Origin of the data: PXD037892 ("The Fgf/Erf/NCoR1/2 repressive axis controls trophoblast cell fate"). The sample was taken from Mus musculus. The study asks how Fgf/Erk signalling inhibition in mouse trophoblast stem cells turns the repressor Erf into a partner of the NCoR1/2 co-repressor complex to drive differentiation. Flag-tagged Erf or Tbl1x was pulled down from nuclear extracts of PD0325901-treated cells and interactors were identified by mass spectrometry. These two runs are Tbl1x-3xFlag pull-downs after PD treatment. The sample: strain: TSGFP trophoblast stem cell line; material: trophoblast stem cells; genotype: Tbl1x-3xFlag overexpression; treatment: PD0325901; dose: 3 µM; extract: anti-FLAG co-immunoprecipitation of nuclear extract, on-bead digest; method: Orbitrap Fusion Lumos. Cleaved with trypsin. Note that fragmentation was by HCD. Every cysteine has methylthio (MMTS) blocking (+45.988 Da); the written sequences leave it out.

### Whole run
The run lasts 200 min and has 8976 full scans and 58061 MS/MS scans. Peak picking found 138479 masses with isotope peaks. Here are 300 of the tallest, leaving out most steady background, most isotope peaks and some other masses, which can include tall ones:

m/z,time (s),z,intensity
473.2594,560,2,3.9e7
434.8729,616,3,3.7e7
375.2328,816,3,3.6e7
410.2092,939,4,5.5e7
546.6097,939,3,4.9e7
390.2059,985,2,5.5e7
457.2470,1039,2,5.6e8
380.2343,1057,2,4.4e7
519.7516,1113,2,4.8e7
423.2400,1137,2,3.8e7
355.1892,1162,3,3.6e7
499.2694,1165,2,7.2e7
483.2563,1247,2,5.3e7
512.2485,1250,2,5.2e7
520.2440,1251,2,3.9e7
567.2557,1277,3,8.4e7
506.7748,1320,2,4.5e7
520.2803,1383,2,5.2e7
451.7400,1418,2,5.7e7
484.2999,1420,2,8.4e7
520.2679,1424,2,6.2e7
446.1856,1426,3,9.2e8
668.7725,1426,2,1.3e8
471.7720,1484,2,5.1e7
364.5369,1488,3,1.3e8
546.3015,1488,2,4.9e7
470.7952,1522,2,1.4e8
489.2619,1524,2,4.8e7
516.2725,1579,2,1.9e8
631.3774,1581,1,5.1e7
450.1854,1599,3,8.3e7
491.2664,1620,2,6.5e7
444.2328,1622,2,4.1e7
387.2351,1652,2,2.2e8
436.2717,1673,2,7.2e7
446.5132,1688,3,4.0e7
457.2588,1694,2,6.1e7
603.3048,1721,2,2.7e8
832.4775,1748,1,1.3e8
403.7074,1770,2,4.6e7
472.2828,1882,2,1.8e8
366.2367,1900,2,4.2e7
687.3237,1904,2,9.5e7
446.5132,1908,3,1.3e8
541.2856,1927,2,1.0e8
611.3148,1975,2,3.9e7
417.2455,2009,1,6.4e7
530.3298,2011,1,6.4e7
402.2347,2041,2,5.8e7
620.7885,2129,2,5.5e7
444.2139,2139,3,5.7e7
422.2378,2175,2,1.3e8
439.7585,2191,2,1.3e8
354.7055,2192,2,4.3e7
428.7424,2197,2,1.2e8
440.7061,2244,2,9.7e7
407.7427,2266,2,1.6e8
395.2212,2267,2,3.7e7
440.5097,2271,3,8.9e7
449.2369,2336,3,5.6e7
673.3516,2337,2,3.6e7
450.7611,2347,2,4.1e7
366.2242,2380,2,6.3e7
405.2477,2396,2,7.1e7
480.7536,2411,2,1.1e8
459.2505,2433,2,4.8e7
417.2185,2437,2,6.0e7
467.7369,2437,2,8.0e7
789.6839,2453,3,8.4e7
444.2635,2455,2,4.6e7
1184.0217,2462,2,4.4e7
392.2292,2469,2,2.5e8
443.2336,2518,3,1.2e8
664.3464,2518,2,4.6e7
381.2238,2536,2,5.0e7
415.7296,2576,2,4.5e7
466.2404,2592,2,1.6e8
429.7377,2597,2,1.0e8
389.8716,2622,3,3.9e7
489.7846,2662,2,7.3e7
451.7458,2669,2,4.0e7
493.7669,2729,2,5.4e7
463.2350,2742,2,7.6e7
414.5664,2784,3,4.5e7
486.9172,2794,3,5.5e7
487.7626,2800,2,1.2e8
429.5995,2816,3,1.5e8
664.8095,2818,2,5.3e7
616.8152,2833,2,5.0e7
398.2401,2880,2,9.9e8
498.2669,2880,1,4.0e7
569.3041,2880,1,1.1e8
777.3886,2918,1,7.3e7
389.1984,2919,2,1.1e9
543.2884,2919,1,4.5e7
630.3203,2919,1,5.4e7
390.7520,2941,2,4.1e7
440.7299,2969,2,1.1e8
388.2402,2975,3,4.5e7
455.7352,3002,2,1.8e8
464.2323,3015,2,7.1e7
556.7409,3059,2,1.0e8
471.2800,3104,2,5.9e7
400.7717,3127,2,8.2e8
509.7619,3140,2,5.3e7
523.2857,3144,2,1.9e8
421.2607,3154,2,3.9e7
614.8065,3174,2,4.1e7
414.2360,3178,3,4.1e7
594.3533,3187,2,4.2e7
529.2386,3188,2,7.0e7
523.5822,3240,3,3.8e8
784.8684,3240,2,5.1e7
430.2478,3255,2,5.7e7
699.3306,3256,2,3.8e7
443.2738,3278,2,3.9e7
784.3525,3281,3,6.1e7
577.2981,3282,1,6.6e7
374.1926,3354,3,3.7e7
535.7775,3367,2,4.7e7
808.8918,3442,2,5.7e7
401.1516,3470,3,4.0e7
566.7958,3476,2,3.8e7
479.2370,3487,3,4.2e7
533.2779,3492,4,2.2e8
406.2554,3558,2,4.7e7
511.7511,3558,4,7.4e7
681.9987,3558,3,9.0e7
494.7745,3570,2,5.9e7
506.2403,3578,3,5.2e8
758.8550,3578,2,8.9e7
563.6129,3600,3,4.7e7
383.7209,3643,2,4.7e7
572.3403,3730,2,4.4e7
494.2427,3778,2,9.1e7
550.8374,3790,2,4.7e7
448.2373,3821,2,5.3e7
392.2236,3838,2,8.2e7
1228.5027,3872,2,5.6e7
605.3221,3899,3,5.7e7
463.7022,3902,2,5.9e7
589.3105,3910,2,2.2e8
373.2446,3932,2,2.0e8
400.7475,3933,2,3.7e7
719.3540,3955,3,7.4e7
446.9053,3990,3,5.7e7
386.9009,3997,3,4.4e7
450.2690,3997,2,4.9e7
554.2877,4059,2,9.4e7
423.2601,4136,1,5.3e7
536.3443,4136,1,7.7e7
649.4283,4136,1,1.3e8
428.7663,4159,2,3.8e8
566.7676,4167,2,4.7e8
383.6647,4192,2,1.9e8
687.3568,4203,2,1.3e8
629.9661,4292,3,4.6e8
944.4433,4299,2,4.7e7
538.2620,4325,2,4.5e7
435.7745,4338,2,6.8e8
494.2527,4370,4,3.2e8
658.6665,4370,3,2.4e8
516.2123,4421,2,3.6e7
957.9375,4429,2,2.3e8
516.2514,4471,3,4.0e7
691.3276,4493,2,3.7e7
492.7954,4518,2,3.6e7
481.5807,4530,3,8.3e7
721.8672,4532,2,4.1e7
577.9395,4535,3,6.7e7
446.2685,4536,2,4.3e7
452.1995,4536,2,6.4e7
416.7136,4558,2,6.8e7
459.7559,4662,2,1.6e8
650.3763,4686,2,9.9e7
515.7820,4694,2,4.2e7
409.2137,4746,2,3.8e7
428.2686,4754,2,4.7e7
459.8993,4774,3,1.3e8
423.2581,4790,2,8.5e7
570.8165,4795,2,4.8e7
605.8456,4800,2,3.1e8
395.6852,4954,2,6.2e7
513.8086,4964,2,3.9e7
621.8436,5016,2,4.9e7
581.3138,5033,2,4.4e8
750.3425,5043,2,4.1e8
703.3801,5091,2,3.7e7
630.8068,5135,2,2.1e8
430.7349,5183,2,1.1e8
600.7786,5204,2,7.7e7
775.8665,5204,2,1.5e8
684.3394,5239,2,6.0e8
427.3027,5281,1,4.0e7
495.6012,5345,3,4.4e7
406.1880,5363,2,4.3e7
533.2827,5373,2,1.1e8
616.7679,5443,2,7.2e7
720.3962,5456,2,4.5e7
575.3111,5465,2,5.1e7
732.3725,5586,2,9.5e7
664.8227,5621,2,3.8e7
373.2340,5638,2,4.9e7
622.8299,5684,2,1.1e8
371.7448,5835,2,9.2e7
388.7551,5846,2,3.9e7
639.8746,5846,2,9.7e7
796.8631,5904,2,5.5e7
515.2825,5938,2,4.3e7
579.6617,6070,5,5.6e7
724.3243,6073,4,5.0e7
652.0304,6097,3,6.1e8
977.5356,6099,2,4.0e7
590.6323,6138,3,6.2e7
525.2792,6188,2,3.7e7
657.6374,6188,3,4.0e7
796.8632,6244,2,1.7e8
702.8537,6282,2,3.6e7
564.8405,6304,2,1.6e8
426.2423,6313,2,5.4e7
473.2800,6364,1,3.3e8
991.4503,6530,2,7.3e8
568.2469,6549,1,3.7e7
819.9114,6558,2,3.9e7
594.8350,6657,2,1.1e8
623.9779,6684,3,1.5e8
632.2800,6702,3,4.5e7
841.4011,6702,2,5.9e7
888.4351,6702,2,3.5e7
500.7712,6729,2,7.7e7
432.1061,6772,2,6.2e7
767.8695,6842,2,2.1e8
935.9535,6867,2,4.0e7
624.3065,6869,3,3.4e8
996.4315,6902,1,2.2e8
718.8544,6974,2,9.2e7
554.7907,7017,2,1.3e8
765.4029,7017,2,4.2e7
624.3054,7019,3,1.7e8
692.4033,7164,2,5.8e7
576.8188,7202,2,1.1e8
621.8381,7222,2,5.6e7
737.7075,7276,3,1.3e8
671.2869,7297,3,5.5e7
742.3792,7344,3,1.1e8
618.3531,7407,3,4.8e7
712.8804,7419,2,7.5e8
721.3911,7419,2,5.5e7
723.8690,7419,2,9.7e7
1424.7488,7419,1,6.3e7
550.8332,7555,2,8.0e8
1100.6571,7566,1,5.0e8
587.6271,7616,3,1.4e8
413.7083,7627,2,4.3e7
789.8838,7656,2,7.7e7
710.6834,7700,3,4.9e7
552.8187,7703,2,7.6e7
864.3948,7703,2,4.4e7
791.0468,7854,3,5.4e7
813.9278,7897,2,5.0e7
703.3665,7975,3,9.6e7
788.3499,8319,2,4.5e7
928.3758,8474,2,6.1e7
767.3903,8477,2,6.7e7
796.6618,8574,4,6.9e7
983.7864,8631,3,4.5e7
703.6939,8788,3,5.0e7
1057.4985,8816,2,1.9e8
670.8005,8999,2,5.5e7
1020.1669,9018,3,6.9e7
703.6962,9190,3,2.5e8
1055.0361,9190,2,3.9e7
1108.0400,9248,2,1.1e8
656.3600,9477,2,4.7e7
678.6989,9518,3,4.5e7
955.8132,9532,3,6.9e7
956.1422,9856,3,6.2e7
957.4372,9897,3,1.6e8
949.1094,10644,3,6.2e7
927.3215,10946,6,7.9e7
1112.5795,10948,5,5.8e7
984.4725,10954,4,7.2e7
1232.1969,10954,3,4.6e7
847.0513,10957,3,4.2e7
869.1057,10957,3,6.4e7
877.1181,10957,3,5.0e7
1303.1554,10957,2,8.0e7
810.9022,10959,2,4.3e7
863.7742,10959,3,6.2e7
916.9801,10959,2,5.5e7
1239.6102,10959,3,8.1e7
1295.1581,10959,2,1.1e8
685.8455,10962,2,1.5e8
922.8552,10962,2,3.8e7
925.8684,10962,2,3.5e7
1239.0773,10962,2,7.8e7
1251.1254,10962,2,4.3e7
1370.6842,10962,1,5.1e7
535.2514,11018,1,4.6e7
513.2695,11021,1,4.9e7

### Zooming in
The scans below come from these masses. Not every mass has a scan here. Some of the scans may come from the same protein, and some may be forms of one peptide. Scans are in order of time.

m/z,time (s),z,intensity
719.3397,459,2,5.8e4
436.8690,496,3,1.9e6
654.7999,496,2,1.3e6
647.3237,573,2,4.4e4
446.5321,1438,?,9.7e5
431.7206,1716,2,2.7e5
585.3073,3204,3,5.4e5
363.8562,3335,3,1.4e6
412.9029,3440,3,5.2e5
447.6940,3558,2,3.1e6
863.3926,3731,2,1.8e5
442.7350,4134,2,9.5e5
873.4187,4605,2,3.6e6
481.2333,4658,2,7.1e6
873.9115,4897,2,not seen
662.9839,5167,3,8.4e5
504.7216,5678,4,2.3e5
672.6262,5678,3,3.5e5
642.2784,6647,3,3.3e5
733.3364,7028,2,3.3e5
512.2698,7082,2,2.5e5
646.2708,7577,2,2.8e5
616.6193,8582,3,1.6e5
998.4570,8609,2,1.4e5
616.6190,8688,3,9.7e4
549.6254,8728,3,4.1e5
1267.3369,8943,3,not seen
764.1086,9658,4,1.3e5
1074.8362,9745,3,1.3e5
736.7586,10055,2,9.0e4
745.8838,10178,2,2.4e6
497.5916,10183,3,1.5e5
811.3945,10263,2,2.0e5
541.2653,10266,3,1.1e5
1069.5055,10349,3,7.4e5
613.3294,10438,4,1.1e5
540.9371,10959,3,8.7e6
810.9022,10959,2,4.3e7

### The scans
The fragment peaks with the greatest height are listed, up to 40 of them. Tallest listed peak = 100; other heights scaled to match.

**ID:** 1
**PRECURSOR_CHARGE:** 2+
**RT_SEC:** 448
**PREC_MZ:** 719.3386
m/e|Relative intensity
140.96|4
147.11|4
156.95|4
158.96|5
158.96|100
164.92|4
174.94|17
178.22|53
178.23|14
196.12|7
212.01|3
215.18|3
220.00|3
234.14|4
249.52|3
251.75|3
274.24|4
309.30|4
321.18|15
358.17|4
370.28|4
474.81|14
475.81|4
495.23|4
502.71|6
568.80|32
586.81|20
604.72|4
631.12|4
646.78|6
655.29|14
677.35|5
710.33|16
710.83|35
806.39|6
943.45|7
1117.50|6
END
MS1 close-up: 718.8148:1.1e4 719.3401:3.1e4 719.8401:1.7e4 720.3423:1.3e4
Sequence: KNN[+0.9840]HHEENISSK
Estimated probability: 55%
Other possibilities: KN[+0.9840]NHHEENISSK, probability 40%
The peaks do not settle the modification site.
Labelled peaks, assuming the first: 147.11: y1, 234.14: y2, 321.18: y3, 358.17: b3, 495.23: b4, 502.71: b8++, 655.29: y11++, 677.35: y6, 710.33: prec-H2O++, 710.83: prec-NH3++, 806.39: y7, 943.45: y8, 1117.50: b9

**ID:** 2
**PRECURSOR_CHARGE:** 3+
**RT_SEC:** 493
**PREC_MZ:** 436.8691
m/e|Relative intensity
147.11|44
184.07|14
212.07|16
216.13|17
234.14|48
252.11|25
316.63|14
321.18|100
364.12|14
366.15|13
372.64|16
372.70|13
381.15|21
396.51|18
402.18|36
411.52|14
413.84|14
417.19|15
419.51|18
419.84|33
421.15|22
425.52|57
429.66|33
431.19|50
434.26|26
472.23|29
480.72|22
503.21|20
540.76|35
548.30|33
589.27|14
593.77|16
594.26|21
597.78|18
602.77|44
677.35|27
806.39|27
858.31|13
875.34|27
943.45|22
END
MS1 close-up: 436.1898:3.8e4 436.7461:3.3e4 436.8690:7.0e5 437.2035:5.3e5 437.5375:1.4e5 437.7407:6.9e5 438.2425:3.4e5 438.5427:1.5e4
Sequence: NNHHEENISSK
Estimated probability: 99%
Labelled peaks: 147.11: y1, 212.07: b2-NH3, 216.13: y2-H2O, 234.14: y2, 252.11: b4++, 316.63: b5++, 321.18: y3, 366.15: b3, 372.64: b6-NH3++, 381.15: b6++, 429.66: b7-NH3++, 431.19: prec-NH3+++, 434.26: y4, 472.23: y8++, 503.21: b4, 540.76: y9++, 548.30: y5, 589.27: y10-NH3++, 597.78: y10++, 677.35: y6, 806.39: y7, 858.31: b7-NH3, 875.34: b7, 943.45: y8

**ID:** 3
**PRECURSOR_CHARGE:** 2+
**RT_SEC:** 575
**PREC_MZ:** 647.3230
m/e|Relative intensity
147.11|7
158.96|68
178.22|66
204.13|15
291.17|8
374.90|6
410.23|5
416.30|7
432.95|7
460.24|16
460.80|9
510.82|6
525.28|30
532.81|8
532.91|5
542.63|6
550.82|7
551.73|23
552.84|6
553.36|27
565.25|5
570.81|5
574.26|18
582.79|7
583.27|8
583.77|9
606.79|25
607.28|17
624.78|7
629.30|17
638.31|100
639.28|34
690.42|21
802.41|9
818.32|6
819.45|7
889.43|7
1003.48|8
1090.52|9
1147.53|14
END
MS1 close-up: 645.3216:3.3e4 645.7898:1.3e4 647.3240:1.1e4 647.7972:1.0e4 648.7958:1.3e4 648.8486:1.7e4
Sequence: RLSQSTESNSGK
Estimated probability: 80%
Other possibilities: another sequence or form, probability 20%
Labelled peaks: 147.11: y1, 204.13: y2, 291.17: y3, 574.26: b11++, 638.31: prec-H2O++, 802.41: b7, 889.43: b8, 1003.48: b9, 1090.52: b10, 1147.53: b11

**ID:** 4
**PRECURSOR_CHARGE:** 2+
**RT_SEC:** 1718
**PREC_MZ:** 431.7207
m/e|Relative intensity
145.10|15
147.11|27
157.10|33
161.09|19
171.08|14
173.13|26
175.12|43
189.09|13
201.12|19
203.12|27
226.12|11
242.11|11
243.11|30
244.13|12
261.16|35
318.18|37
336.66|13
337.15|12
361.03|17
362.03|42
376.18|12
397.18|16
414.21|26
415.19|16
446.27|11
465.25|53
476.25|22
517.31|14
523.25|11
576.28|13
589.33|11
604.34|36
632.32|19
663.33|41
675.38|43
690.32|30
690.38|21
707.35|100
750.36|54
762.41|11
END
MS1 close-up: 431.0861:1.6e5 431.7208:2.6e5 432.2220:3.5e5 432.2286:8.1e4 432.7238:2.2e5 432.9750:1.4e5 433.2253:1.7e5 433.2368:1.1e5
Sequence: MVEEVQK
Estimated probability: 85%
Other possibilities: another sequence or form, probability 15%
Labelled peaks: 147.11: y1, 203.12: a2, 632.32: y5

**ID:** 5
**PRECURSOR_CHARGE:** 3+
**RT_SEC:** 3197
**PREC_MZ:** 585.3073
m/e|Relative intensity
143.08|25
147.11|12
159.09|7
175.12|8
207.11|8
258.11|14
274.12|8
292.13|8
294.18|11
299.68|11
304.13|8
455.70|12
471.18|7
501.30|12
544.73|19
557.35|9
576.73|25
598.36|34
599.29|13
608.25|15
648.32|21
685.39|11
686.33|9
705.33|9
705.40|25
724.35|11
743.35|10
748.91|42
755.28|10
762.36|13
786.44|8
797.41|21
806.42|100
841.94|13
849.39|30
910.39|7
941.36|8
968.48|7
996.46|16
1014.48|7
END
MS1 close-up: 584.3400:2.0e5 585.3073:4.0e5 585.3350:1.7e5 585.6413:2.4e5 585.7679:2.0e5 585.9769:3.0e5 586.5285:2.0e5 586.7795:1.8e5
Sequence: AADSGERPLATSPPGTVK
Estimated probability: 99%
Labelled peaks: 143.08: b2, 147.11: y1, 258.11: b3, 299.68: y6++, 501.30: y5, 598.36: y6, 685.39: y7, 705.40: y14++, 748.91: y15++, 786.44: y8, 797.41: y16-H2O++, 806.42: y16++, 841.94: y17++, 968.48: b10
Probably mixed in: SSFSNSADDIK (2+, m/z 585.77): 648.32: y6, 762.36: y7, 849.39: y8, 996.46: y9

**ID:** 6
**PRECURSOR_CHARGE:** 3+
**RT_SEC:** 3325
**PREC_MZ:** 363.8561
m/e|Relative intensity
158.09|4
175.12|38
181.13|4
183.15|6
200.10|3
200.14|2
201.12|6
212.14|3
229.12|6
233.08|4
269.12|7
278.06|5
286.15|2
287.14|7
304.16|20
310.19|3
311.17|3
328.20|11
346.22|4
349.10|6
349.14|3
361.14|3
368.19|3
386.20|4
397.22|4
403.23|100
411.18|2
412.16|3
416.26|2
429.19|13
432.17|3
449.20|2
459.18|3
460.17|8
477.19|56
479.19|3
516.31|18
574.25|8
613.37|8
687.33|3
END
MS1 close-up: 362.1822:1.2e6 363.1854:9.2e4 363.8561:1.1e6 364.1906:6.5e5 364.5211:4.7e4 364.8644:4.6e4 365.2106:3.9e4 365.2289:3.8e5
Sequence: KAQCPIVER
Estimated probability: 99%
Labelled peaks: 158.09: y1-NH3, 175.12: y1, 200.10: internal AQ, 200.14: b2, 201.12: internal VE-CO, 229.12: internal VE, 278.06: internal QC, 286.15: y2-H2O, 287.14: y2-NH3, 304.16: y2, 310.19: b3-H2O, 311.17: b3-NH3, 328.20: b3, 349.10: internal AQC, 386.20: y3-NH3, 403.23: y3, 449.20: a4, 459.18: b4-H2O, 460.17: b4-NH3, 477.19: b4, 516.31: y4, 574.25: b5, 613.37: y5, 687.33: b6

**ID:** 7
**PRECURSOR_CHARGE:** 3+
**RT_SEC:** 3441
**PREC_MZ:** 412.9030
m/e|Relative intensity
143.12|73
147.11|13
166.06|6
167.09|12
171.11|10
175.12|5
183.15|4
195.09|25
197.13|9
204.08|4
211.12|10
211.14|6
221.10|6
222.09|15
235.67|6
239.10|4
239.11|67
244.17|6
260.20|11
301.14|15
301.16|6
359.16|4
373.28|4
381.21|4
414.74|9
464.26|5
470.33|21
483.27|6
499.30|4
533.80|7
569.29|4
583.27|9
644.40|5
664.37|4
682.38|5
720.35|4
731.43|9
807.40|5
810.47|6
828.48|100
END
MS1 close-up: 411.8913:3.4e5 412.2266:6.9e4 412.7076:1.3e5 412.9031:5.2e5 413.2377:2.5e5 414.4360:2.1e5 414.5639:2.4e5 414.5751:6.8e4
Sequence: GLTHPSSSPLLK
Estimated probability: 99%
Labelled peaks: 143.12: a2, 147.11: y1, 171.11: b2, 183.15: internal PL-CO, 211.12: internal TH-CO, 211.14: internal PL, 221.10: internal TH-H2O, 235.67: y4++, 239.11: internal TH, 244.17: a3, 260.20: y2, 359.16: internal PSSS, 373.28: y3, 414.74: y8++, 470.33: y4, 483.27: y9++, 533.80: y10++, 569.29: internal PSSSPL, 644.40: y6, 731.43: y7, 810.47: y8-H2O, 828.48: y8

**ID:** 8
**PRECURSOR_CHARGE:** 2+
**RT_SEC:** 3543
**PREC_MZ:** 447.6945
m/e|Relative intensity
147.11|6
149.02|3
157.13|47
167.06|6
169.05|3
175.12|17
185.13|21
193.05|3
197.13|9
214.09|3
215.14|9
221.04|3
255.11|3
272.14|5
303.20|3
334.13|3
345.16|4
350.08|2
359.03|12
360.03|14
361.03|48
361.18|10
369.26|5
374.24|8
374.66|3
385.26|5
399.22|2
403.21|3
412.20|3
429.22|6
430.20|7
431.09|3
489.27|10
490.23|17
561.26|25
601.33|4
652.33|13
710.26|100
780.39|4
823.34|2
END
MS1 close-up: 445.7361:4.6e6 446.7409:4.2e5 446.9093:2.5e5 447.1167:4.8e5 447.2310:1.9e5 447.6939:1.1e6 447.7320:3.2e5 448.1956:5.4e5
Sequence: ALCAEADR
Estimated probability: 99%
Labelled peaks: 157.13: a2, 175.12: y1, 185.13: b2, 193.05: internal CA-CO, 221.04: internal CA, 272.14: y2-H2O, 334.13: b3, 350.08: internal CAE, 361.18: y3, 490.23: y4, 561.26: y5, 710.26: y6, 823.34: y7
Probably mixed in: ELYDAGVK (2+, m/z 447.73): 147.11: y1, 303.20: y3, 374.24: y4, 489.27: y5, 652.33: y6

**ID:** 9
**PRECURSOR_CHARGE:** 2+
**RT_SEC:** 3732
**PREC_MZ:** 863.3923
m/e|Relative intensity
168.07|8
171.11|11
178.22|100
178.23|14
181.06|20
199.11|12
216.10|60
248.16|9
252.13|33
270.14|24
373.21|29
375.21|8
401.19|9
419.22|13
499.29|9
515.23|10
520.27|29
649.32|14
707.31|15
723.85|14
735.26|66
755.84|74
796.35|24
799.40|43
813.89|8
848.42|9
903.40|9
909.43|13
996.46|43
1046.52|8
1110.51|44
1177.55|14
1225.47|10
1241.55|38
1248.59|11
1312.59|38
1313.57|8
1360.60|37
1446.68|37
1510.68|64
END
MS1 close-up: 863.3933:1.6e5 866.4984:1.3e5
Sequence: SQPTAMNSIM[+15.9949]ETGNTK
Estimated probability: 99%
Labelled peaks: 171.11: internal PT-CO, 199.11: internal PT, 216.10: b2, 248.16: y2, 252.13: internal PTA-H2O, 270.14: internal PTA, 401.19: internal PTAM, 419.22: y4, 515.23: internal PTAMN, 520.27: y5, 649.32: y6, 723.85: y14-CH4SO++, 755.84: y14++, 796.35: y7, 909.43: y8, 996.46: y9, 1046.52: y10-CH4SO, 1110.51: y10, 1177.55: y11-CH4SO, 1241.55: y11, 1248.59: y12-CH4SO, 1312.59: y12, 1446.68: y14-CH4SO, 1510.68: y14

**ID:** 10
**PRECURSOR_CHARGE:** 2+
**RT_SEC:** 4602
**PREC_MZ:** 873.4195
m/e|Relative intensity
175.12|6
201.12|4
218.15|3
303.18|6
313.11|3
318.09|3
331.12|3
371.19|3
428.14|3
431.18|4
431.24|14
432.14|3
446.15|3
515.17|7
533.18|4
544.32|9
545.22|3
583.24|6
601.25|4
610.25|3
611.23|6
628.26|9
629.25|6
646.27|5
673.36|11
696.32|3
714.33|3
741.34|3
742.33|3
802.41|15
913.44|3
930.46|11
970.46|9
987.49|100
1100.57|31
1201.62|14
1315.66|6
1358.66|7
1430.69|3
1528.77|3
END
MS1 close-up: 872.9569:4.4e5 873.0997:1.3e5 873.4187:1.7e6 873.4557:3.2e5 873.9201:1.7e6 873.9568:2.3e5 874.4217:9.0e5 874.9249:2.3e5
Sequence: LSDDNTIGQEEIQQR
Estimated probability: 99%
Labelled peaks: 175.12: y1, 201.12: b2, 303.18: y2, 313.11: internal DNT-H2O, 318.09: internal SDD, 331.12: internal DNT, 371.19: internal EIQ, 431.18: b4, 431.24: y3, 432.14: internal SDDN, 446.15: internal DDNT, 544.32: y4, 545.22: b5, 628.26: b6-H2O, 629.25: b6-NH3, 646.27: b6, 673.36: y5, 741.34: b7-H2O, 742.33: b7-NH3, 802.41: y6, 913.44: y7-NH3, 930.46: y7, 970.46: y8-NH3, 987.49: y8, 1100.57: y9, 1201.62: y10, 1315.66: y11, 1430.69: y12

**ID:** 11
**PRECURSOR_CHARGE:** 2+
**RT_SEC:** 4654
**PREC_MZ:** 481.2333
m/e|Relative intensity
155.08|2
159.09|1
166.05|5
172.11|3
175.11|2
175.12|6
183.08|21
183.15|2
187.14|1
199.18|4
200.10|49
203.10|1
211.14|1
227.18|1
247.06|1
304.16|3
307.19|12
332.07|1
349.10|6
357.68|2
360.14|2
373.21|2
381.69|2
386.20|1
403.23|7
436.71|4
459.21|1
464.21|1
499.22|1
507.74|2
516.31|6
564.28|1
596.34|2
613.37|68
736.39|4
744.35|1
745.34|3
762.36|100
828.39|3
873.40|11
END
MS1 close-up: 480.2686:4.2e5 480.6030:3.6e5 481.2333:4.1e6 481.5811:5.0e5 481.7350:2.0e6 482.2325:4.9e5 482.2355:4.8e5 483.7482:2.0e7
Relative to scan 6, this peptide measures about 128.09 Da lighter. The peaks in common include that scan's y1, y2, y3, y4 and y5. Moved by the same mass: that scan's b3 to 200.10 (b2 here), b4 to 349.10 (b3 here).
Sequence: AQCPIVER
Estimated probability: 99%
Labelled peaks: 172.11: a2, 175.12: y1, 183.08: b2-NH3, 183.15: internal PI-CO, 200.10: b2, 211.14: internal PI, 247.06: internal CP, 304.16: y2, 307.19: y5++, 332.07: b3-NH3, 349.10: b3, 360.14: internal CPI, 381.69: y6++, 386.20: y3-NH3, 403.23: y3, 436.71: y7-H2O++, 459.21: internal CPIV, 516.31: y4, 596.34: y5-NH3, 613.37: y5, 744.35: y6-H2O, 745.34: y6-NH3, 762.36: y6, 873.40: y7-NH3

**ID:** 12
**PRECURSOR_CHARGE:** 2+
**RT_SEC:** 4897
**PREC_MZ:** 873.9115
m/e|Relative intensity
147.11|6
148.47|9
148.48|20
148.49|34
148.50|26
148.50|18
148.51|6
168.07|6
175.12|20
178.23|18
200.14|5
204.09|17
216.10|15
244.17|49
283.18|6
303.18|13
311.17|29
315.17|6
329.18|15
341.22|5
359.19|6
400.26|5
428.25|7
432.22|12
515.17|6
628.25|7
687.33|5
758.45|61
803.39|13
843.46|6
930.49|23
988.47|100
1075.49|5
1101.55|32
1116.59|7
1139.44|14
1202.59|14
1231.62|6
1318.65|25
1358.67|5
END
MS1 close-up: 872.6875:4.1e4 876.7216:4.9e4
Against scan 10, the neutral mass is about 0.98 Da heavier. Recurring here: scan 10's y1 and y2. Moved by the same mass: scan 10's y3 to 432.22, y6 to 803.39, y8 to 988.47, y9 to 1101.55, y10 to 1202.59.
Sequence: LSDDNTIGQEEIQ[+0.9840]QR
Estimated probability: 90%
Other possibilities: LSDDNTIGQEEIQQ[+0.9840]R, probability 5%
The peaks do not settle the modification site.
Labelled peaks, assuming the first: 175.12: y1, 303.18: y2, 311.17: internal NTI-H2O, 329.18: internal NTI, 432.22: y3, 628.25: b6-H2O, 803.39: y6, 988.47: y8, 1101.55: y9, 1202.59: y10

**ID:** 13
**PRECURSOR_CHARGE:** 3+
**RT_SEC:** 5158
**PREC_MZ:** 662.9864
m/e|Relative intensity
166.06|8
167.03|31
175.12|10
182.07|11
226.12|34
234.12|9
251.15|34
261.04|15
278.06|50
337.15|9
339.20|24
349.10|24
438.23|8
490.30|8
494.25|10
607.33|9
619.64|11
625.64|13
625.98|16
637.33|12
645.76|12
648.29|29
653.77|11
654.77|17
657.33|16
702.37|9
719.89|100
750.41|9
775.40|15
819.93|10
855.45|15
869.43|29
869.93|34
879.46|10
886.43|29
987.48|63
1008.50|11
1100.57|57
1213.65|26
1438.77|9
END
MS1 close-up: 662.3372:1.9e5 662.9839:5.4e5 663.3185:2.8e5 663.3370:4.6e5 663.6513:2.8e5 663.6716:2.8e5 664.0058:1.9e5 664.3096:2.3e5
Sequence: CQAAEPQIITGSHDTTIR
Estimated probability: 99%
Labelled peaks: 175.12: y1, 226.12: internal PQ, 261.04: b2-NH3, 278.06: b2, 339.20: internal PQI, 349.10: b3, 490.30: y4, 494.25: y9++, 607.33: y11++, 719.89: y13++, 775.40: y14-H2O++, 819.93: y15++, 855.45: y16++, 886.43: y8, 987.48: y9, 1100.57: y10, 1213.65: y11, 1438.77: y13

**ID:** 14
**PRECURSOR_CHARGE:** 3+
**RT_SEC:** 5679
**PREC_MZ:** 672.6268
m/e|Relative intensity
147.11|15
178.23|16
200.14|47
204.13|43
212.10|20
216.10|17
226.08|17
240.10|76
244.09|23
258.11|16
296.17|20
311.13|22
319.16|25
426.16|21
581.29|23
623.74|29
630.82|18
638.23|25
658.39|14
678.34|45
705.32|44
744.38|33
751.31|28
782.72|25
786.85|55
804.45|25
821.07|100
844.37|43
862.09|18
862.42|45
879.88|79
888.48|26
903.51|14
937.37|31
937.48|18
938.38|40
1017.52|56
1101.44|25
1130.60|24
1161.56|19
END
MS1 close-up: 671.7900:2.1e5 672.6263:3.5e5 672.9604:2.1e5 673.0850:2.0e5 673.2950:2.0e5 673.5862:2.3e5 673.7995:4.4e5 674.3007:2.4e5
Sequence: EQADYCVSHMKPYVDGK
Estimated probability: 99%
Labelled peaks: 147.11: y1, 204.13: y2, 240.10: b2-H2O, 258.11: b2, 311.13: b3-H2O, 319.16: y3, 426.16: b4-H2O, 581.29: y5, 630.82: y11++, 678.34: y6, 705.32: y12++, 786.85: y13++, 844.37: y14++, 879.88: y15++, 937.48: y8, 1161.56: y10

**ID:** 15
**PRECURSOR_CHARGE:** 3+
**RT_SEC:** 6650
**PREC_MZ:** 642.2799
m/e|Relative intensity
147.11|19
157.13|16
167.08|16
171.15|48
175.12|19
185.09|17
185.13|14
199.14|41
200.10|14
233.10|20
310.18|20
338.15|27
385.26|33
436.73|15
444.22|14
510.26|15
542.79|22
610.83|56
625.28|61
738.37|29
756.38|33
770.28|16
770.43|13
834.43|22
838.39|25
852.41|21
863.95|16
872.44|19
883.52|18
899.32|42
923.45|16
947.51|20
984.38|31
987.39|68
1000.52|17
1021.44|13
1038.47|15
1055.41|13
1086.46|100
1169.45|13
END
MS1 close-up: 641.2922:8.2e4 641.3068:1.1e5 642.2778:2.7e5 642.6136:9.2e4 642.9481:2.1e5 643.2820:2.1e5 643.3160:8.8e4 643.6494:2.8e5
Sequence: EMIQHCVDANIDEAYK
Estimated probability: 99%
Labelled peaks: 147.11: y1, 233.10: a2, 310.18: y2, 510.26: y4, 625.28: y5, 738.37: y6, 770.28: b6-H2O, 852.41: y7, 923.45: y8, 984.38: b8-H2O, 1021.44: y9-NH3, 1038.47: y9, 1055.41: b9-H2O, 1169.45: b10-H2O

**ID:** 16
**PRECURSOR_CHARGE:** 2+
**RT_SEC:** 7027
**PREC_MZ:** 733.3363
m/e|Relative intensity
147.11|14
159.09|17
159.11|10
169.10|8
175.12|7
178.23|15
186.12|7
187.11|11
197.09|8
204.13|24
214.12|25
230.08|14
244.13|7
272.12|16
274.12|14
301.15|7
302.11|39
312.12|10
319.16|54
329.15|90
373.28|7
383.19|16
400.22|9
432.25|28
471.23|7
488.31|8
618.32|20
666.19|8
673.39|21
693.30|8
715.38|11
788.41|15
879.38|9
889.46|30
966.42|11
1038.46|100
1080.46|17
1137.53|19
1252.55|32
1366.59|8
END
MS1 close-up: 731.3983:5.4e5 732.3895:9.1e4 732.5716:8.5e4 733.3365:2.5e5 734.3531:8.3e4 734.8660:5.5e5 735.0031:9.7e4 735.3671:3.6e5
Sequence: VNDVCTN[+0.9840]GQDLIK
Estimated probability: 99%
Labelled peaks: 147.11: y1, 186.12: a2, 197.09: b2-NH3, 214.12: b2, 230.08: internal ND, 301.15: a3, 312.12: b3-NH3, 329.15: b3, 373.28: y3, 488.31: y4, 673.39: y6, 788.41: y7, 889.46: y8, 1038.46: y9, 1137.53: y10, 1252.55: y11, 1366.59: y12

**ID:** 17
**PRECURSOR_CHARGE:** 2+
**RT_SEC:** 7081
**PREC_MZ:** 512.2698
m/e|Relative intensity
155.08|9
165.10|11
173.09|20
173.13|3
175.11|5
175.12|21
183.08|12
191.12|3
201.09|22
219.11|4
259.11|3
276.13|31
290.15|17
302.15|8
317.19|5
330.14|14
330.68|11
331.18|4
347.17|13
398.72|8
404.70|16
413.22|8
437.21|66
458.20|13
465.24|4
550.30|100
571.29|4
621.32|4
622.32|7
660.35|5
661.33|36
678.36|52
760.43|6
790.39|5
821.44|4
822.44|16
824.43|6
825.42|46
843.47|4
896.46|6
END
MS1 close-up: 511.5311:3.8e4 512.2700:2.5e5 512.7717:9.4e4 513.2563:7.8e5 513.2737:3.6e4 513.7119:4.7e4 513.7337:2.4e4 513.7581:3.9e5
Sequence: TTSILCLAR
Estimated probability: 45%
Other possibilities: another sequence or form, probability 55%
Labelled peaks: 175.11: a2, 175.12: y1, 621.32: y5, 821.44: y7

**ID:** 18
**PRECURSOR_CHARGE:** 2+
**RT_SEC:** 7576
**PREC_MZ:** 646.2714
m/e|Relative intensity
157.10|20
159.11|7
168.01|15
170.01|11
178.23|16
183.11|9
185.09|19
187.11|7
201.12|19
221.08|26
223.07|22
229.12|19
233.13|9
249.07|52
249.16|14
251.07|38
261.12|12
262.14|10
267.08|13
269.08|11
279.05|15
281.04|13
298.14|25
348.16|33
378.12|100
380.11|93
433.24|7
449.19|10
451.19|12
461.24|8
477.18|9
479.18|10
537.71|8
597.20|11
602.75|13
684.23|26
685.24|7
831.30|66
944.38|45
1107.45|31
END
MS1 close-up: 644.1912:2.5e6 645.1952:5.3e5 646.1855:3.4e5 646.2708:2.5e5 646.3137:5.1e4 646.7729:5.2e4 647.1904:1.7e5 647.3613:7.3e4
Sequence: SPYLFSCGEDK
Estimated probability: 99%
Labelled peaks: 157.10: a2, 185.09: b2, 262.14: y2, 348.16: b3, 433.24: a4, 461.24: b4, 597.20: y5, 602.75: y10++, 684.23: y6, 831.30: y7, 944.38: y8, 1107.45: y9

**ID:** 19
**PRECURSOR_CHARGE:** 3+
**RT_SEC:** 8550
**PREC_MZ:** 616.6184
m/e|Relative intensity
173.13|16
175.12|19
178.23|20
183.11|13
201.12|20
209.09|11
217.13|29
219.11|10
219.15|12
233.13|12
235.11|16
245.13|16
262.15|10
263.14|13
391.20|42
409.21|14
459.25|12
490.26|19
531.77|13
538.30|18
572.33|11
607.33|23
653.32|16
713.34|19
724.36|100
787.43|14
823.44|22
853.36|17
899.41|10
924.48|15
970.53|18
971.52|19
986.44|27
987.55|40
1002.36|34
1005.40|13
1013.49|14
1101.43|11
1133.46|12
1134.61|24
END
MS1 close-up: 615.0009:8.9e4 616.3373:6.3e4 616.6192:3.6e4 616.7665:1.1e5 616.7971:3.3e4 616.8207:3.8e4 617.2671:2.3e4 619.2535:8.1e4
Sequence: MM[+15.9949]LDHCLELQLFHR
Estimated probability: 35%
Other possibilities: M[+15.9949]MLDHCLELQLFHR, probability 25%; another sequence or form, probability 40%
The peaks do not settle the modification site.
Labelled peaks, assuming the first: 175.12: y1, 459.25: y3, 572.33: y4

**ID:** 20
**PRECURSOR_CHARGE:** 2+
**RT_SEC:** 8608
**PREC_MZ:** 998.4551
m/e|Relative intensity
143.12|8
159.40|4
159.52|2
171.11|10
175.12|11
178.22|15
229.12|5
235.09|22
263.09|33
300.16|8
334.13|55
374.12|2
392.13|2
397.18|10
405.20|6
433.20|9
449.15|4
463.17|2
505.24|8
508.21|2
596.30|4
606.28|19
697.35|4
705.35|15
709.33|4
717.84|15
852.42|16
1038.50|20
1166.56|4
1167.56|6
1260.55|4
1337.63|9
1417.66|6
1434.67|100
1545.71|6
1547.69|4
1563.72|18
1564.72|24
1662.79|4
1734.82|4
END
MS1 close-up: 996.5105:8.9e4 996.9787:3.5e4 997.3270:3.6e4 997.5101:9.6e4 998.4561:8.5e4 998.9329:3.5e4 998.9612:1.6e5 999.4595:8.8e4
Sequence: CIAVEPGNQWFVTGSADR
Estimated probability: 99%
Labelled peaks: 143.12: internal AV-CO, 171.11: internal AV, 175.12: y1, 229.12: internal VE, 235.09: a2, 263.09: b2, 300.16: internal AVE, 334.13: b3, 397.18: internal PGNQ, 405.20: a4, 433.20: b4, 505.24: y5, 606.28: y6, 705.35: y7, 709.33: y13-NH3++, 717.84: y13++, 852.42: y8, 1038.50: y9, 1166.56: y10, 1337.63: y12, 1417.66: y13-NH3, 1434.67: y13, 1545.71: y14-H2O, 1563.72: y14, 1564.72: y14 iso1, 1662.79: y15

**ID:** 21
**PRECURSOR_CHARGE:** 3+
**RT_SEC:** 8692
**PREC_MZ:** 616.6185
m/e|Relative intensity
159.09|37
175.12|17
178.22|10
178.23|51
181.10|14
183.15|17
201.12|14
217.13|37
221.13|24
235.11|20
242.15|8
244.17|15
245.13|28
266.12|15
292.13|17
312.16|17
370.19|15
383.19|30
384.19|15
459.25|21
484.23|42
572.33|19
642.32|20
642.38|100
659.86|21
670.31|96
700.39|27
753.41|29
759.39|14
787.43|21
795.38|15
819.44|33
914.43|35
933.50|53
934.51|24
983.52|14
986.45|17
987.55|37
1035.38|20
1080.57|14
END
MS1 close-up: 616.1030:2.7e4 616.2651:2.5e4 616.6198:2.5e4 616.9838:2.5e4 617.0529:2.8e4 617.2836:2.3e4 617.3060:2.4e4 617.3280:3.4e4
Sequence: MM[+15.9949]LDHCLELQLFHR
Estimated probability: 50%
Other possibilities: M[+15.9949]MLDHCLELQLFHR, probability 35%
The peaks do not settle the modification site.
Labelled peaks, assuming the first: 175.12: y1, 459.25: y3, 572.33: y4, 700.39: y5, 1035.38: b8
Probably mixed in: HQFAWPFYQPVDAIK (3+, m/z 616.31): 266.12: b2, 484.23: b4, 642.38: y6, 670.31: b5, 914.43: b7, 933.50: y8, 1080.57: y9

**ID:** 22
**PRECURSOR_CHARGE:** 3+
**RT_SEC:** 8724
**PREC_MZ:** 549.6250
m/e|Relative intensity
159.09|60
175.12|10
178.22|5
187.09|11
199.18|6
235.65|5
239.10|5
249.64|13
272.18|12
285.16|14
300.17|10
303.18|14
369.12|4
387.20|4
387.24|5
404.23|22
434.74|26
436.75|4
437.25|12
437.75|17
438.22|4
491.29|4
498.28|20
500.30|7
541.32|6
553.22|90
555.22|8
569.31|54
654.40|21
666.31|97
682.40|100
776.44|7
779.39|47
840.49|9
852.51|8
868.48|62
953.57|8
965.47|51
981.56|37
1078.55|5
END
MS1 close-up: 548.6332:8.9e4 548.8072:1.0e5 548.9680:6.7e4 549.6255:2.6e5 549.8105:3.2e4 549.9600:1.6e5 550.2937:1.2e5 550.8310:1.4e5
Sequence: RVNQAIWLLCTGAR
Estimated probability: 99%
Labelled peaks: 159.09: W immonium, 175.12: y1, 249.64: b4++, 272.18: internal IW-CO, 285.16: b5++, 300.17: internal IW, 303.18: y3, 387.20: y4-NH3, 404.23: y4, 434.74: b7++, 491.29: b8++, 498.28: b4, 541.32: a5, 553.22: y5, 569.31: b5, 654.40: a6, 666.31: y6, 682.40: b6, 779.39: y7, 840.49: a7, 868.48: b7, 953.57: a8, 965.47: y8, 981.56: b8, 1078.55: y9

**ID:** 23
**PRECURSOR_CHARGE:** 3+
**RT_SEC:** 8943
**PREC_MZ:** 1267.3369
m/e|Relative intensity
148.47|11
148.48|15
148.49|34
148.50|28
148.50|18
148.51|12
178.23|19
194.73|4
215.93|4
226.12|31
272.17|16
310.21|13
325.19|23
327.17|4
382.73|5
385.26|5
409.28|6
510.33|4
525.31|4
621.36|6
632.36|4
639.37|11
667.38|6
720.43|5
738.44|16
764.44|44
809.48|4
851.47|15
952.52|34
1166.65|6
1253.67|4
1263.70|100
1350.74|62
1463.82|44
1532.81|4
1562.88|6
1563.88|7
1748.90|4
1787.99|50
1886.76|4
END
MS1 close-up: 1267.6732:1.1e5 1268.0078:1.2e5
Sequence: EVTPVLVAQTQSSGPQTSTTPQVLSPTITSPPNALPR
Estimated probability: 90%
Labelled peaks: 226.12: internal PQ, 272.17: y2, 310.21: internal PVL, 325.19: internal PQV, 327.17: internal PQT, 382.73: y7++, 385.26: y3, 409.28: internal PVLV, 525.31: internal PQVLS, 621.36: b6-H2O, 632.36: y12++, 639.37: b6, 667.38: y6, 720.43: b7-H2O, 738.44: b7, 764.44: y7, 809.48: b8, 851.47: y8, 952.52: y9, 1166.65: b11, 1253.67: b12, 1263.70: y12, 1350.74: y13, 1463.82: y14, 1562.88: y15, 1563.88: y15 iso1, 1787.99: y17

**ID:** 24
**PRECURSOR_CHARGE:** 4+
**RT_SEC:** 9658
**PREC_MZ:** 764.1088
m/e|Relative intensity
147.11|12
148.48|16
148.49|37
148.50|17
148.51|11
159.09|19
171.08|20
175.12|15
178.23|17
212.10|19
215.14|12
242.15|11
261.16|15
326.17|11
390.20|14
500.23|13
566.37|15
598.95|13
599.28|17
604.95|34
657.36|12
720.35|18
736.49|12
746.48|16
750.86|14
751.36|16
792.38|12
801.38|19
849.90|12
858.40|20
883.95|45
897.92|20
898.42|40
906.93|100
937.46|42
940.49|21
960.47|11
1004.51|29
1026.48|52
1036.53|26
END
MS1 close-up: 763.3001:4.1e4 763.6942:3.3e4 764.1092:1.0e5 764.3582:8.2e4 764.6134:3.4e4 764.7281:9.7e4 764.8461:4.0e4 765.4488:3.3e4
Sequence: LTSLQNFSSCLPNTCTTLVSNHSLSHR at M+1
Estimated probability: 90%
Labelled peaks: 175.12: y1, 212.10: internal PN, 215.14: b2, 242.15: internal LQ, 604.95: y16+++, 657.36: b6, 750.86: y13++, 751.36: y13++ iso1, 792.38: y14-H2O++, 801.38: y14++, 849.90: y15-NH3++, 858.40: y15++, 897.92: y16-H2O++, 898.42: y16-NH3++, 906.93: y16++, 937.46: y8, 960.47: b9-H2O, 1036.53: y9

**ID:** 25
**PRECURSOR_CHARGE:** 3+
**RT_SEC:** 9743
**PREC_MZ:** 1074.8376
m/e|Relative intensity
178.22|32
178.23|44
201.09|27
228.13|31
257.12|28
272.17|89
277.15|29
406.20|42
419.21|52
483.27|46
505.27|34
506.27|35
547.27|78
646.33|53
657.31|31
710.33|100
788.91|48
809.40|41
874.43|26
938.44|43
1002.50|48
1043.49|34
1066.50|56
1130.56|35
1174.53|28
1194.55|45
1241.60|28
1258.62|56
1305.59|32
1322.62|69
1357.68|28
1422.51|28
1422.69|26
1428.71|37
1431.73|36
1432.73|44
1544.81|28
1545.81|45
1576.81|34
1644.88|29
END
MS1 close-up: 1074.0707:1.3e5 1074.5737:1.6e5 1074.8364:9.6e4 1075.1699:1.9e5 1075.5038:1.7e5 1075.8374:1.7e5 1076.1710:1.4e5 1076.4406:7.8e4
Sequence: VAEDLESEGLMAEEVQAVQQQEVYGAM[+15.9949]PR
Estimated probability: 90%
Labelled peaks: 201.09: internal AE, 228.13: internal VQ, 257.12: internal QQ, 272.17: y2, 419.21: y3, 483.27: y5-CH4SO, 547.27: y5, 646.33: y6-CH4SO, 657.31: b6, 710.33: y6, 809.40: y7, 938.44: y8, 1002.50: y9-CH4SO, 1043.49: b10, 1066.50: y9, 1130.56: y10-CH4SO, 1174.53: b11, 1194.55: y10, 1258.62: y11-CH4SO, 1305.59: y11-NH3, 1322.62: y11, 1357.68: y12-CH4SO, 1428.71: y13-CH4SO

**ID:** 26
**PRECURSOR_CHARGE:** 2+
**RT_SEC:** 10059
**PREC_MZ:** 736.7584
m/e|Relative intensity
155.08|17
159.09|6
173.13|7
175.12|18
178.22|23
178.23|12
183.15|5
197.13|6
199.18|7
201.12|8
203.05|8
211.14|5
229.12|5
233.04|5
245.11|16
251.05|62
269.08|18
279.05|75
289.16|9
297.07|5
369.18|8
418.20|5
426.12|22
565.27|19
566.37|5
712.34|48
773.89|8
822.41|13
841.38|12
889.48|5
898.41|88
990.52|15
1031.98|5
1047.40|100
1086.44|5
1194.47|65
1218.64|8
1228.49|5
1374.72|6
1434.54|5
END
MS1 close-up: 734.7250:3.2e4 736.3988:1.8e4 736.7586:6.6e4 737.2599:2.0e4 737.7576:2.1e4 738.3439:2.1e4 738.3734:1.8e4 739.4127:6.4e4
Sequence: CEFCGEFFENR
Estimated probability: 99%
Labelled peaks: 175.12: y1, 251.05: a2, 269.08: internal FC-CO, 279.05: b2, 289.16: y2, 297.07: internal FC, 418.20: y3, 426.12: b3, 565.27: y4, 712.34: y5, 841.38: y6, 898.41: y7, 1047.40: y8, 1194.47: y9

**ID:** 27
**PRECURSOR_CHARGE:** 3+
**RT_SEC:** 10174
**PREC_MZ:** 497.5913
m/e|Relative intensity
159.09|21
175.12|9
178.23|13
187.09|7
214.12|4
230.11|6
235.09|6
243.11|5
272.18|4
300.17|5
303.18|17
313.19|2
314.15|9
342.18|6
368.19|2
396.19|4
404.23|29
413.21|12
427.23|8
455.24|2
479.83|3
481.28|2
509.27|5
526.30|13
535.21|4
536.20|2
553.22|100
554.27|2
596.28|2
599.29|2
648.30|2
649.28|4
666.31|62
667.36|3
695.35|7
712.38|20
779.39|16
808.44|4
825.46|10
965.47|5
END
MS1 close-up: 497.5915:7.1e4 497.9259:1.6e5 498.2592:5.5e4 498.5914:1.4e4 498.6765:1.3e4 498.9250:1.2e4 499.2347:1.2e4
Against scan 22, this peptide measures about 156.10 Da lighter. The peaks in common include scan 22's y1, y3, y4, y5, y6, y7 and y8. Shifted by that mass: that scan's b4 to 342.18 (b3 here), b5 to 413.21 (b4 here), b6 to 526.30 (b5 here), b7 to 712.38 (b6 here), b8 to 825.46 (b7 here).
Sequence: VNQAIWLLCTGAR
Estimated probability: 99%
Labelled peaks: 159.09: W immonium, 175.12: y1, 214.12: b2, 230.11: internal TGA, 243.11: internal NQ, 272.18: internal IW-CO, 300.17: internal IW, 303.18: y3, 313.19: internal QAI, 314.15: internal NQA, 342.18: b3, 396.19: b4-NH3, 404.23: y4, 413.21: b4, 427.23: internal NQAI, 509.27: b5-NH3, 526.30: b5, 535.21: y5-H2O, 536.20: y5-NH3, 553.22: y5, 648.30: y6-H2O, 649.28: y6-NH3, 666.31: y6, 695.35: b6-NH3, 712.38: b6, 779.39: y7, 808.44: b7-NH3, 825.46: b7, 965.47: y8

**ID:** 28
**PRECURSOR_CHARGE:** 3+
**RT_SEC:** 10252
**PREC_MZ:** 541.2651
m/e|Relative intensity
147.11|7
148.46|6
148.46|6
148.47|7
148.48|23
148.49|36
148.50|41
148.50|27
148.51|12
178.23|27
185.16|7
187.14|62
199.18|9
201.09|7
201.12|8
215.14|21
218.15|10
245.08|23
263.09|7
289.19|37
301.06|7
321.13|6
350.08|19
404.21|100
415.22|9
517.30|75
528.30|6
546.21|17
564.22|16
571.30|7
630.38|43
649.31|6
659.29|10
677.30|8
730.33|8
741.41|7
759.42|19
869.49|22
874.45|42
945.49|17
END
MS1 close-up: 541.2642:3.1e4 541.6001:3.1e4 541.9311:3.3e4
Sequence: TIAECLADELIN[+0.9840]AAK
Estimated probability: 99%
Labelled peaks: 147.11: y1, 187.14: a2, 201.09: internal AE, 201.12: y2-NH3, 215.14: b2, 218.15: y2, 245.08: internal DE, 263.09: internal CL, 289.19: y3, 350.08: internal AEC, 404.21: y4, 415.22: b4, 517.30: y5, 546.21: b5-H2O, 564.22: b5, 630.38: y6, 649.31: a6, 659.29: b6-H2O, 677.30: b6, 730.33: b7-H2O, 741.41: y7-H2O, 759.42: y7, 874.45: y8, 945.49: y9

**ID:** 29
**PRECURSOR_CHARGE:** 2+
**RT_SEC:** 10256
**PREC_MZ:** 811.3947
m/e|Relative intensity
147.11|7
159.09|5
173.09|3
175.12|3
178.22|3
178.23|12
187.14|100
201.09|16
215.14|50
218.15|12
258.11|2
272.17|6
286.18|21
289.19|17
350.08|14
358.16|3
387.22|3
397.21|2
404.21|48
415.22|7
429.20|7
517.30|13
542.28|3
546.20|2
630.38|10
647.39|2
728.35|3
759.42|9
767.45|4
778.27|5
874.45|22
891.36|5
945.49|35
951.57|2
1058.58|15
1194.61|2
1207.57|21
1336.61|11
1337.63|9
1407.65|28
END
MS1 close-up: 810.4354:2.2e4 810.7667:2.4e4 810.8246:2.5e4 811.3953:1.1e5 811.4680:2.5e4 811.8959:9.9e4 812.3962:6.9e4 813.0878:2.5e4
Same neutral mass as scan 28, at another charge and at about the same time. Recurring here: that scan's y2, y3, y4, y5, y6, y7, y8 and y9.
Sequence: TIAECLADELIN[+0.9840]AAK
Estimated probability: 99%
Labelled peaks: 147.11: y1, 173.09: internal AE-CO, 187.14: a2, 201.09: internal AE, 215.14: b2, 218.15: y2, 258.11: internal N[+0.9840]AA, 286.18: b3, 289.19: y3, 350.08: internal AEC, 358.16: internal DEL, 387.22: a4, 397.21: b4-H2O, 404.21: y4, 415.22: b4, 429.20: internal LADE, 517.30: y5, 546.20: b5-H2O, 630.38: y6, 759.42: y7, 874.45: y8, 945.49: y9, 1058.58: y10, 1207.57: y11, 1336.61: y12, 1407.65: y13

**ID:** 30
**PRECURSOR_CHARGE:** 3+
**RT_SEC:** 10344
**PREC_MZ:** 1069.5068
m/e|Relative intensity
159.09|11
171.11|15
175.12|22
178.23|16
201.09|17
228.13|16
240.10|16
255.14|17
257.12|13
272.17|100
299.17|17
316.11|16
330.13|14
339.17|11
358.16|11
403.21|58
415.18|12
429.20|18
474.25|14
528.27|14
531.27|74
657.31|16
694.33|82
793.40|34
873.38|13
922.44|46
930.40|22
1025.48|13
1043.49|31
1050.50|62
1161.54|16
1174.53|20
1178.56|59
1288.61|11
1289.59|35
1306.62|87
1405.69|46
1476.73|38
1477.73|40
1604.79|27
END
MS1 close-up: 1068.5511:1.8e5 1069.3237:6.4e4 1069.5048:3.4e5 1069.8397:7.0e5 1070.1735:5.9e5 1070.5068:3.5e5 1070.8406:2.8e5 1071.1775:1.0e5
Against scan 25, the neutral mass is about 15.99 Da lighter. Shared peaks include that scan's b6, b10, b11 and y2. Moved by the same mass: that scan's y3 to 403.21, y5 to 531.27, y6 to 694.33, y7 to 793.40, y8 to 922.44.
Sequence: VAEDLESEGLMAEEVQAVQQQEVYGAMPR
Estimated probability: 99%
Labelled peaks: 171.11: b2, 175.12: y1, 201.09: internal AE, 228.13: internal VQ, 255.14: y2-NH3, 257.12: internal QQ, 272.17: y2, 299.17: internal VQA, 316.11: internal AED, 330.13: internal AEE, 358.16: internal EDL, 403.21: y3, 415.18: b4, 429.20: internal AEDL, 474.25: y4, 528.27: b5, 531.27: y5, 657.31: b6, 694.33: y6, 793.40: y7, 873.38: b8, 922.44: y8, 930.40: b9, 1025.48: b10-H2O, 1043.49: b10, 1050.50: y9, 1161.54: y10-NH3, 1174.53: b11, 1178.56: y10, 1288.61: y11-H2O, 1289.59: y11-NH3, 1306.62: y11, 1405.69: y12, 1476.73: y13, 1477.73: y13 iso1, 1604.79: y14

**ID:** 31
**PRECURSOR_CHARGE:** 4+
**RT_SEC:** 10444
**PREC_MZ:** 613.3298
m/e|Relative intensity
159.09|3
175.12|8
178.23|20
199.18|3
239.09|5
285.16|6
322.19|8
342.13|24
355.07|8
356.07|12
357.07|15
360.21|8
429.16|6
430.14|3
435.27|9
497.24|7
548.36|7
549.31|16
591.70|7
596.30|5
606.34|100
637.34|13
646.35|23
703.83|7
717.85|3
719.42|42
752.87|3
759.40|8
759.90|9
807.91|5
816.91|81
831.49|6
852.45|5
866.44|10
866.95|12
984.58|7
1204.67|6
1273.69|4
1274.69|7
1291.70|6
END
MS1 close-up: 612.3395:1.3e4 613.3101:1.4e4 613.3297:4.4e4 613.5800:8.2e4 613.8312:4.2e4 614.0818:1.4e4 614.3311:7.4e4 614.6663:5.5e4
Sequence: ILAHLWHLGYSPEDVIGNIFR
Estimated probability: 99%
Labelled peaks: 159.09: W immonium, 175.12: y1, 199.18: a2, 285.16: internal IGN, 322.19: y2, 342.13: internal PED, 360.21: y6++, 429.16: internal SPED, 435.27: b4, 548.36: b5, 549.31: y4, 606.34: y5, 637.34: b11-H2O++, 646.35: b11++, 719.42: y6, 759.40: b13++, 759.90: b13++ iso1, 807.91: b14-H2O++, 816.91: b14++, 866.44: b15++, 866.95: b15++ iso1, 984.58: b8, 1204.67: b10, 1273.69: b11-H2O, 1291.70: b11

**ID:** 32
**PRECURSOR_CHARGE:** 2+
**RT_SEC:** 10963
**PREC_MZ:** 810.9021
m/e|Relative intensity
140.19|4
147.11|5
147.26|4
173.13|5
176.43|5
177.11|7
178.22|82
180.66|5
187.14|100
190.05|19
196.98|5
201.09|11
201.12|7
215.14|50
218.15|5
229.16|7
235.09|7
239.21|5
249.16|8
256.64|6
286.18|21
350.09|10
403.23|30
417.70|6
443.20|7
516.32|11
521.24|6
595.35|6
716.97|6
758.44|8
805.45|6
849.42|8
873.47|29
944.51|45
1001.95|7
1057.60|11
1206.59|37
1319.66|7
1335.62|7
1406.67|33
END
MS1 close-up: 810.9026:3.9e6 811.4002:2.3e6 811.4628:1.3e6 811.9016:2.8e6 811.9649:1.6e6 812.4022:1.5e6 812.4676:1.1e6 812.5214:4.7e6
Compared with scan 28, this peptide measures about 0.98 Da lighter. Recurring here: that scan's b2, y1 and y2. Moved by the same mass: scan 28's y4 to 403.23, y5 to 516.32, y7 to 758.44, y8 to 873.47, y9 to 944.51.
Sequence: TIAECLADELINAAK
Estimated probability: 99%
Labelled peaks: 147.11: y1, 187.14: a2, 201.09: internal AE, 201.12: y2-NH3, 215.14: b2, 218.15: y2, 286.18: b3, 350.09: internal AEC, 403.23: y4, 516.32: y5, 758.44: y7, 873.47: y8, 944.51: y9, 1057.60: y10, 1206.59: y11, 1406.67: y13

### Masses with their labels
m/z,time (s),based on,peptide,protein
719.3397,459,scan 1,KNN[+0.9840]HHEENISSK (site uncertain),Sptan1
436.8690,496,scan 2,NNHHEENISSK,Sptan1
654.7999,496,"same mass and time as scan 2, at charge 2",NNHHEENISSK,Sptan1
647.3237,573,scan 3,RLSQSTESNSGK (uncertain),"Dennd2a, if the peptide is right"
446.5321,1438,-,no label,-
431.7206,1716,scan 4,MVEEVQK,Plrg1
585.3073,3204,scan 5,AADSGERPLATSPPGTVK,Wiz
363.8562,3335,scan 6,KAQCPIVER,Rps5
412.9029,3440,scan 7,GLTHPSSSPLLK,Wiz
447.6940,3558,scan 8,ALCAEADR,Sptan1
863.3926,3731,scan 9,SQPTAMNSIM[+15.9949]ETGNTK,Plrg1
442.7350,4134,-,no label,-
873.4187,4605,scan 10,LSDDNTIGQEEIQQR,Sptan1
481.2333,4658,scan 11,AQCPIVER,Rps5
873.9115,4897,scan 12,LSDDNTIGQEEIQ[+0.9840]QR (site uncertain),Sptan1
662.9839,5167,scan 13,CQAAEPQIITGSHDTTIR,Plrg1
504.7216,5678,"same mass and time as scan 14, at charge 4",EQADYCVSHMKPYVDGK,Sptan1
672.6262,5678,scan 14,EQADYCVSHMKPYVDGK,Sptan1
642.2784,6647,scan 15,EMIQHCVDANIDEAYK,Rfc2
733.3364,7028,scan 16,VNDVCTN[+0.9840]GQDLIK,Sptan1
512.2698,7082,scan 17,TTSILCLAR (only a guess),"Rfc2, if the peptide is right"
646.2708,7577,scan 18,SPYLFSCGEDK,Plrg1
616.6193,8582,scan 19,MM[+15.9949]LDHCLELQLFHR (only a guess),"Sptan1, if the peptide is right"
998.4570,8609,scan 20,CIAVEPGNQWFVTGSADR,Plrg1
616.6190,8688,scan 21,MM[+15.9949]LDHCLELQLFHR (site uncertain),Sptan1
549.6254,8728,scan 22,RVNQAIWLLCTGAR,Rps5
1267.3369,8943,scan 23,EVTPVLVAQTQSSGPQTSTTPQVLSPTITSPPNALPR,Cdc27
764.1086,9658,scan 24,LTSLQNFSSCLPNTCTTLVSNHSLSHR at M+1,Cdc27
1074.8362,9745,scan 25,VAEDLESEGLMAEEVQAVQQQEVYGAM[+15.9949]PR,Sptan1
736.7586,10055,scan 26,CEFCGEFFENR,Wiz
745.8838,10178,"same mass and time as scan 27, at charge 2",VNQAIWLLCTGAR,Rps5
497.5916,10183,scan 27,VNQAIWLLCTGAR,Rps5
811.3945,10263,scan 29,TIAECLADELIN[+0.9840]AAK,Rps5
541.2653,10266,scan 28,TIAECLADELIN[+0.9840]AAK,Rps5
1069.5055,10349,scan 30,VAEDLESEGLMAEEVQAVQQQEVYGAMPR,Sptan1
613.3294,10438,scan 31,ILAHLWHLGYSPEDVIGNIFR,Rfc2
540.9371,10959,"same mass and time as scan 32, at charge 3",TIAECLADELINAAK,Rps5
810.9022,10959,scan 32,TIAECLADELINAAK,Rps5

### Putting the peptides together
- Scans 1, 2, 8, 10, 12, 14, 16, 21, 25 and 30: 8 peptides of Spectrin alpha chain, non-erythrocytic 1 (Sptan1, P16546). These scans cover residues 313-320, 1153-1181, 1439-1452, 1830-1844, 1926-1950 and 2436-2452 of its 2472 residues. Scan 19 may belong here too.
- Scans 4, 9, 13, 18 and 20: 5 peptides of Pleiotropic regulator 1 (Plrg1, Q922V4). These scans cover residues 1-7, 157-172, 208-225, 257-267 and 337-354 of its 513 residues.
- Scans 5, 7 and 26: 3 peptides of Protein Wiz (Wiz, O88286). These scans cover residues 1009-1020, 1078-1088 and 1539-1556 of its 1684 residues.
- Scans 6, 11, 22, 27, 28, 29 and 32: 5 peptides of Small ribosomal subunit protein uS7 (Rps5, P97461). These scans cover residues 63-71, 146-159 and 168-182 of its 204 residues.
- Scans 15 and 31: 2 peptides of Replication factor C subunit 2 (Rfc2, Q9WUK4). These scans cover residues 260-296 of its 349 residues. Scan 17 may belong here too.
- Scans 23 and 24: 2 peptides of Cell division cycle protein 27 homolog (Cdc27, A2A6Q5). These scans cover residues 170-196 and 341-377 of its 825 residues.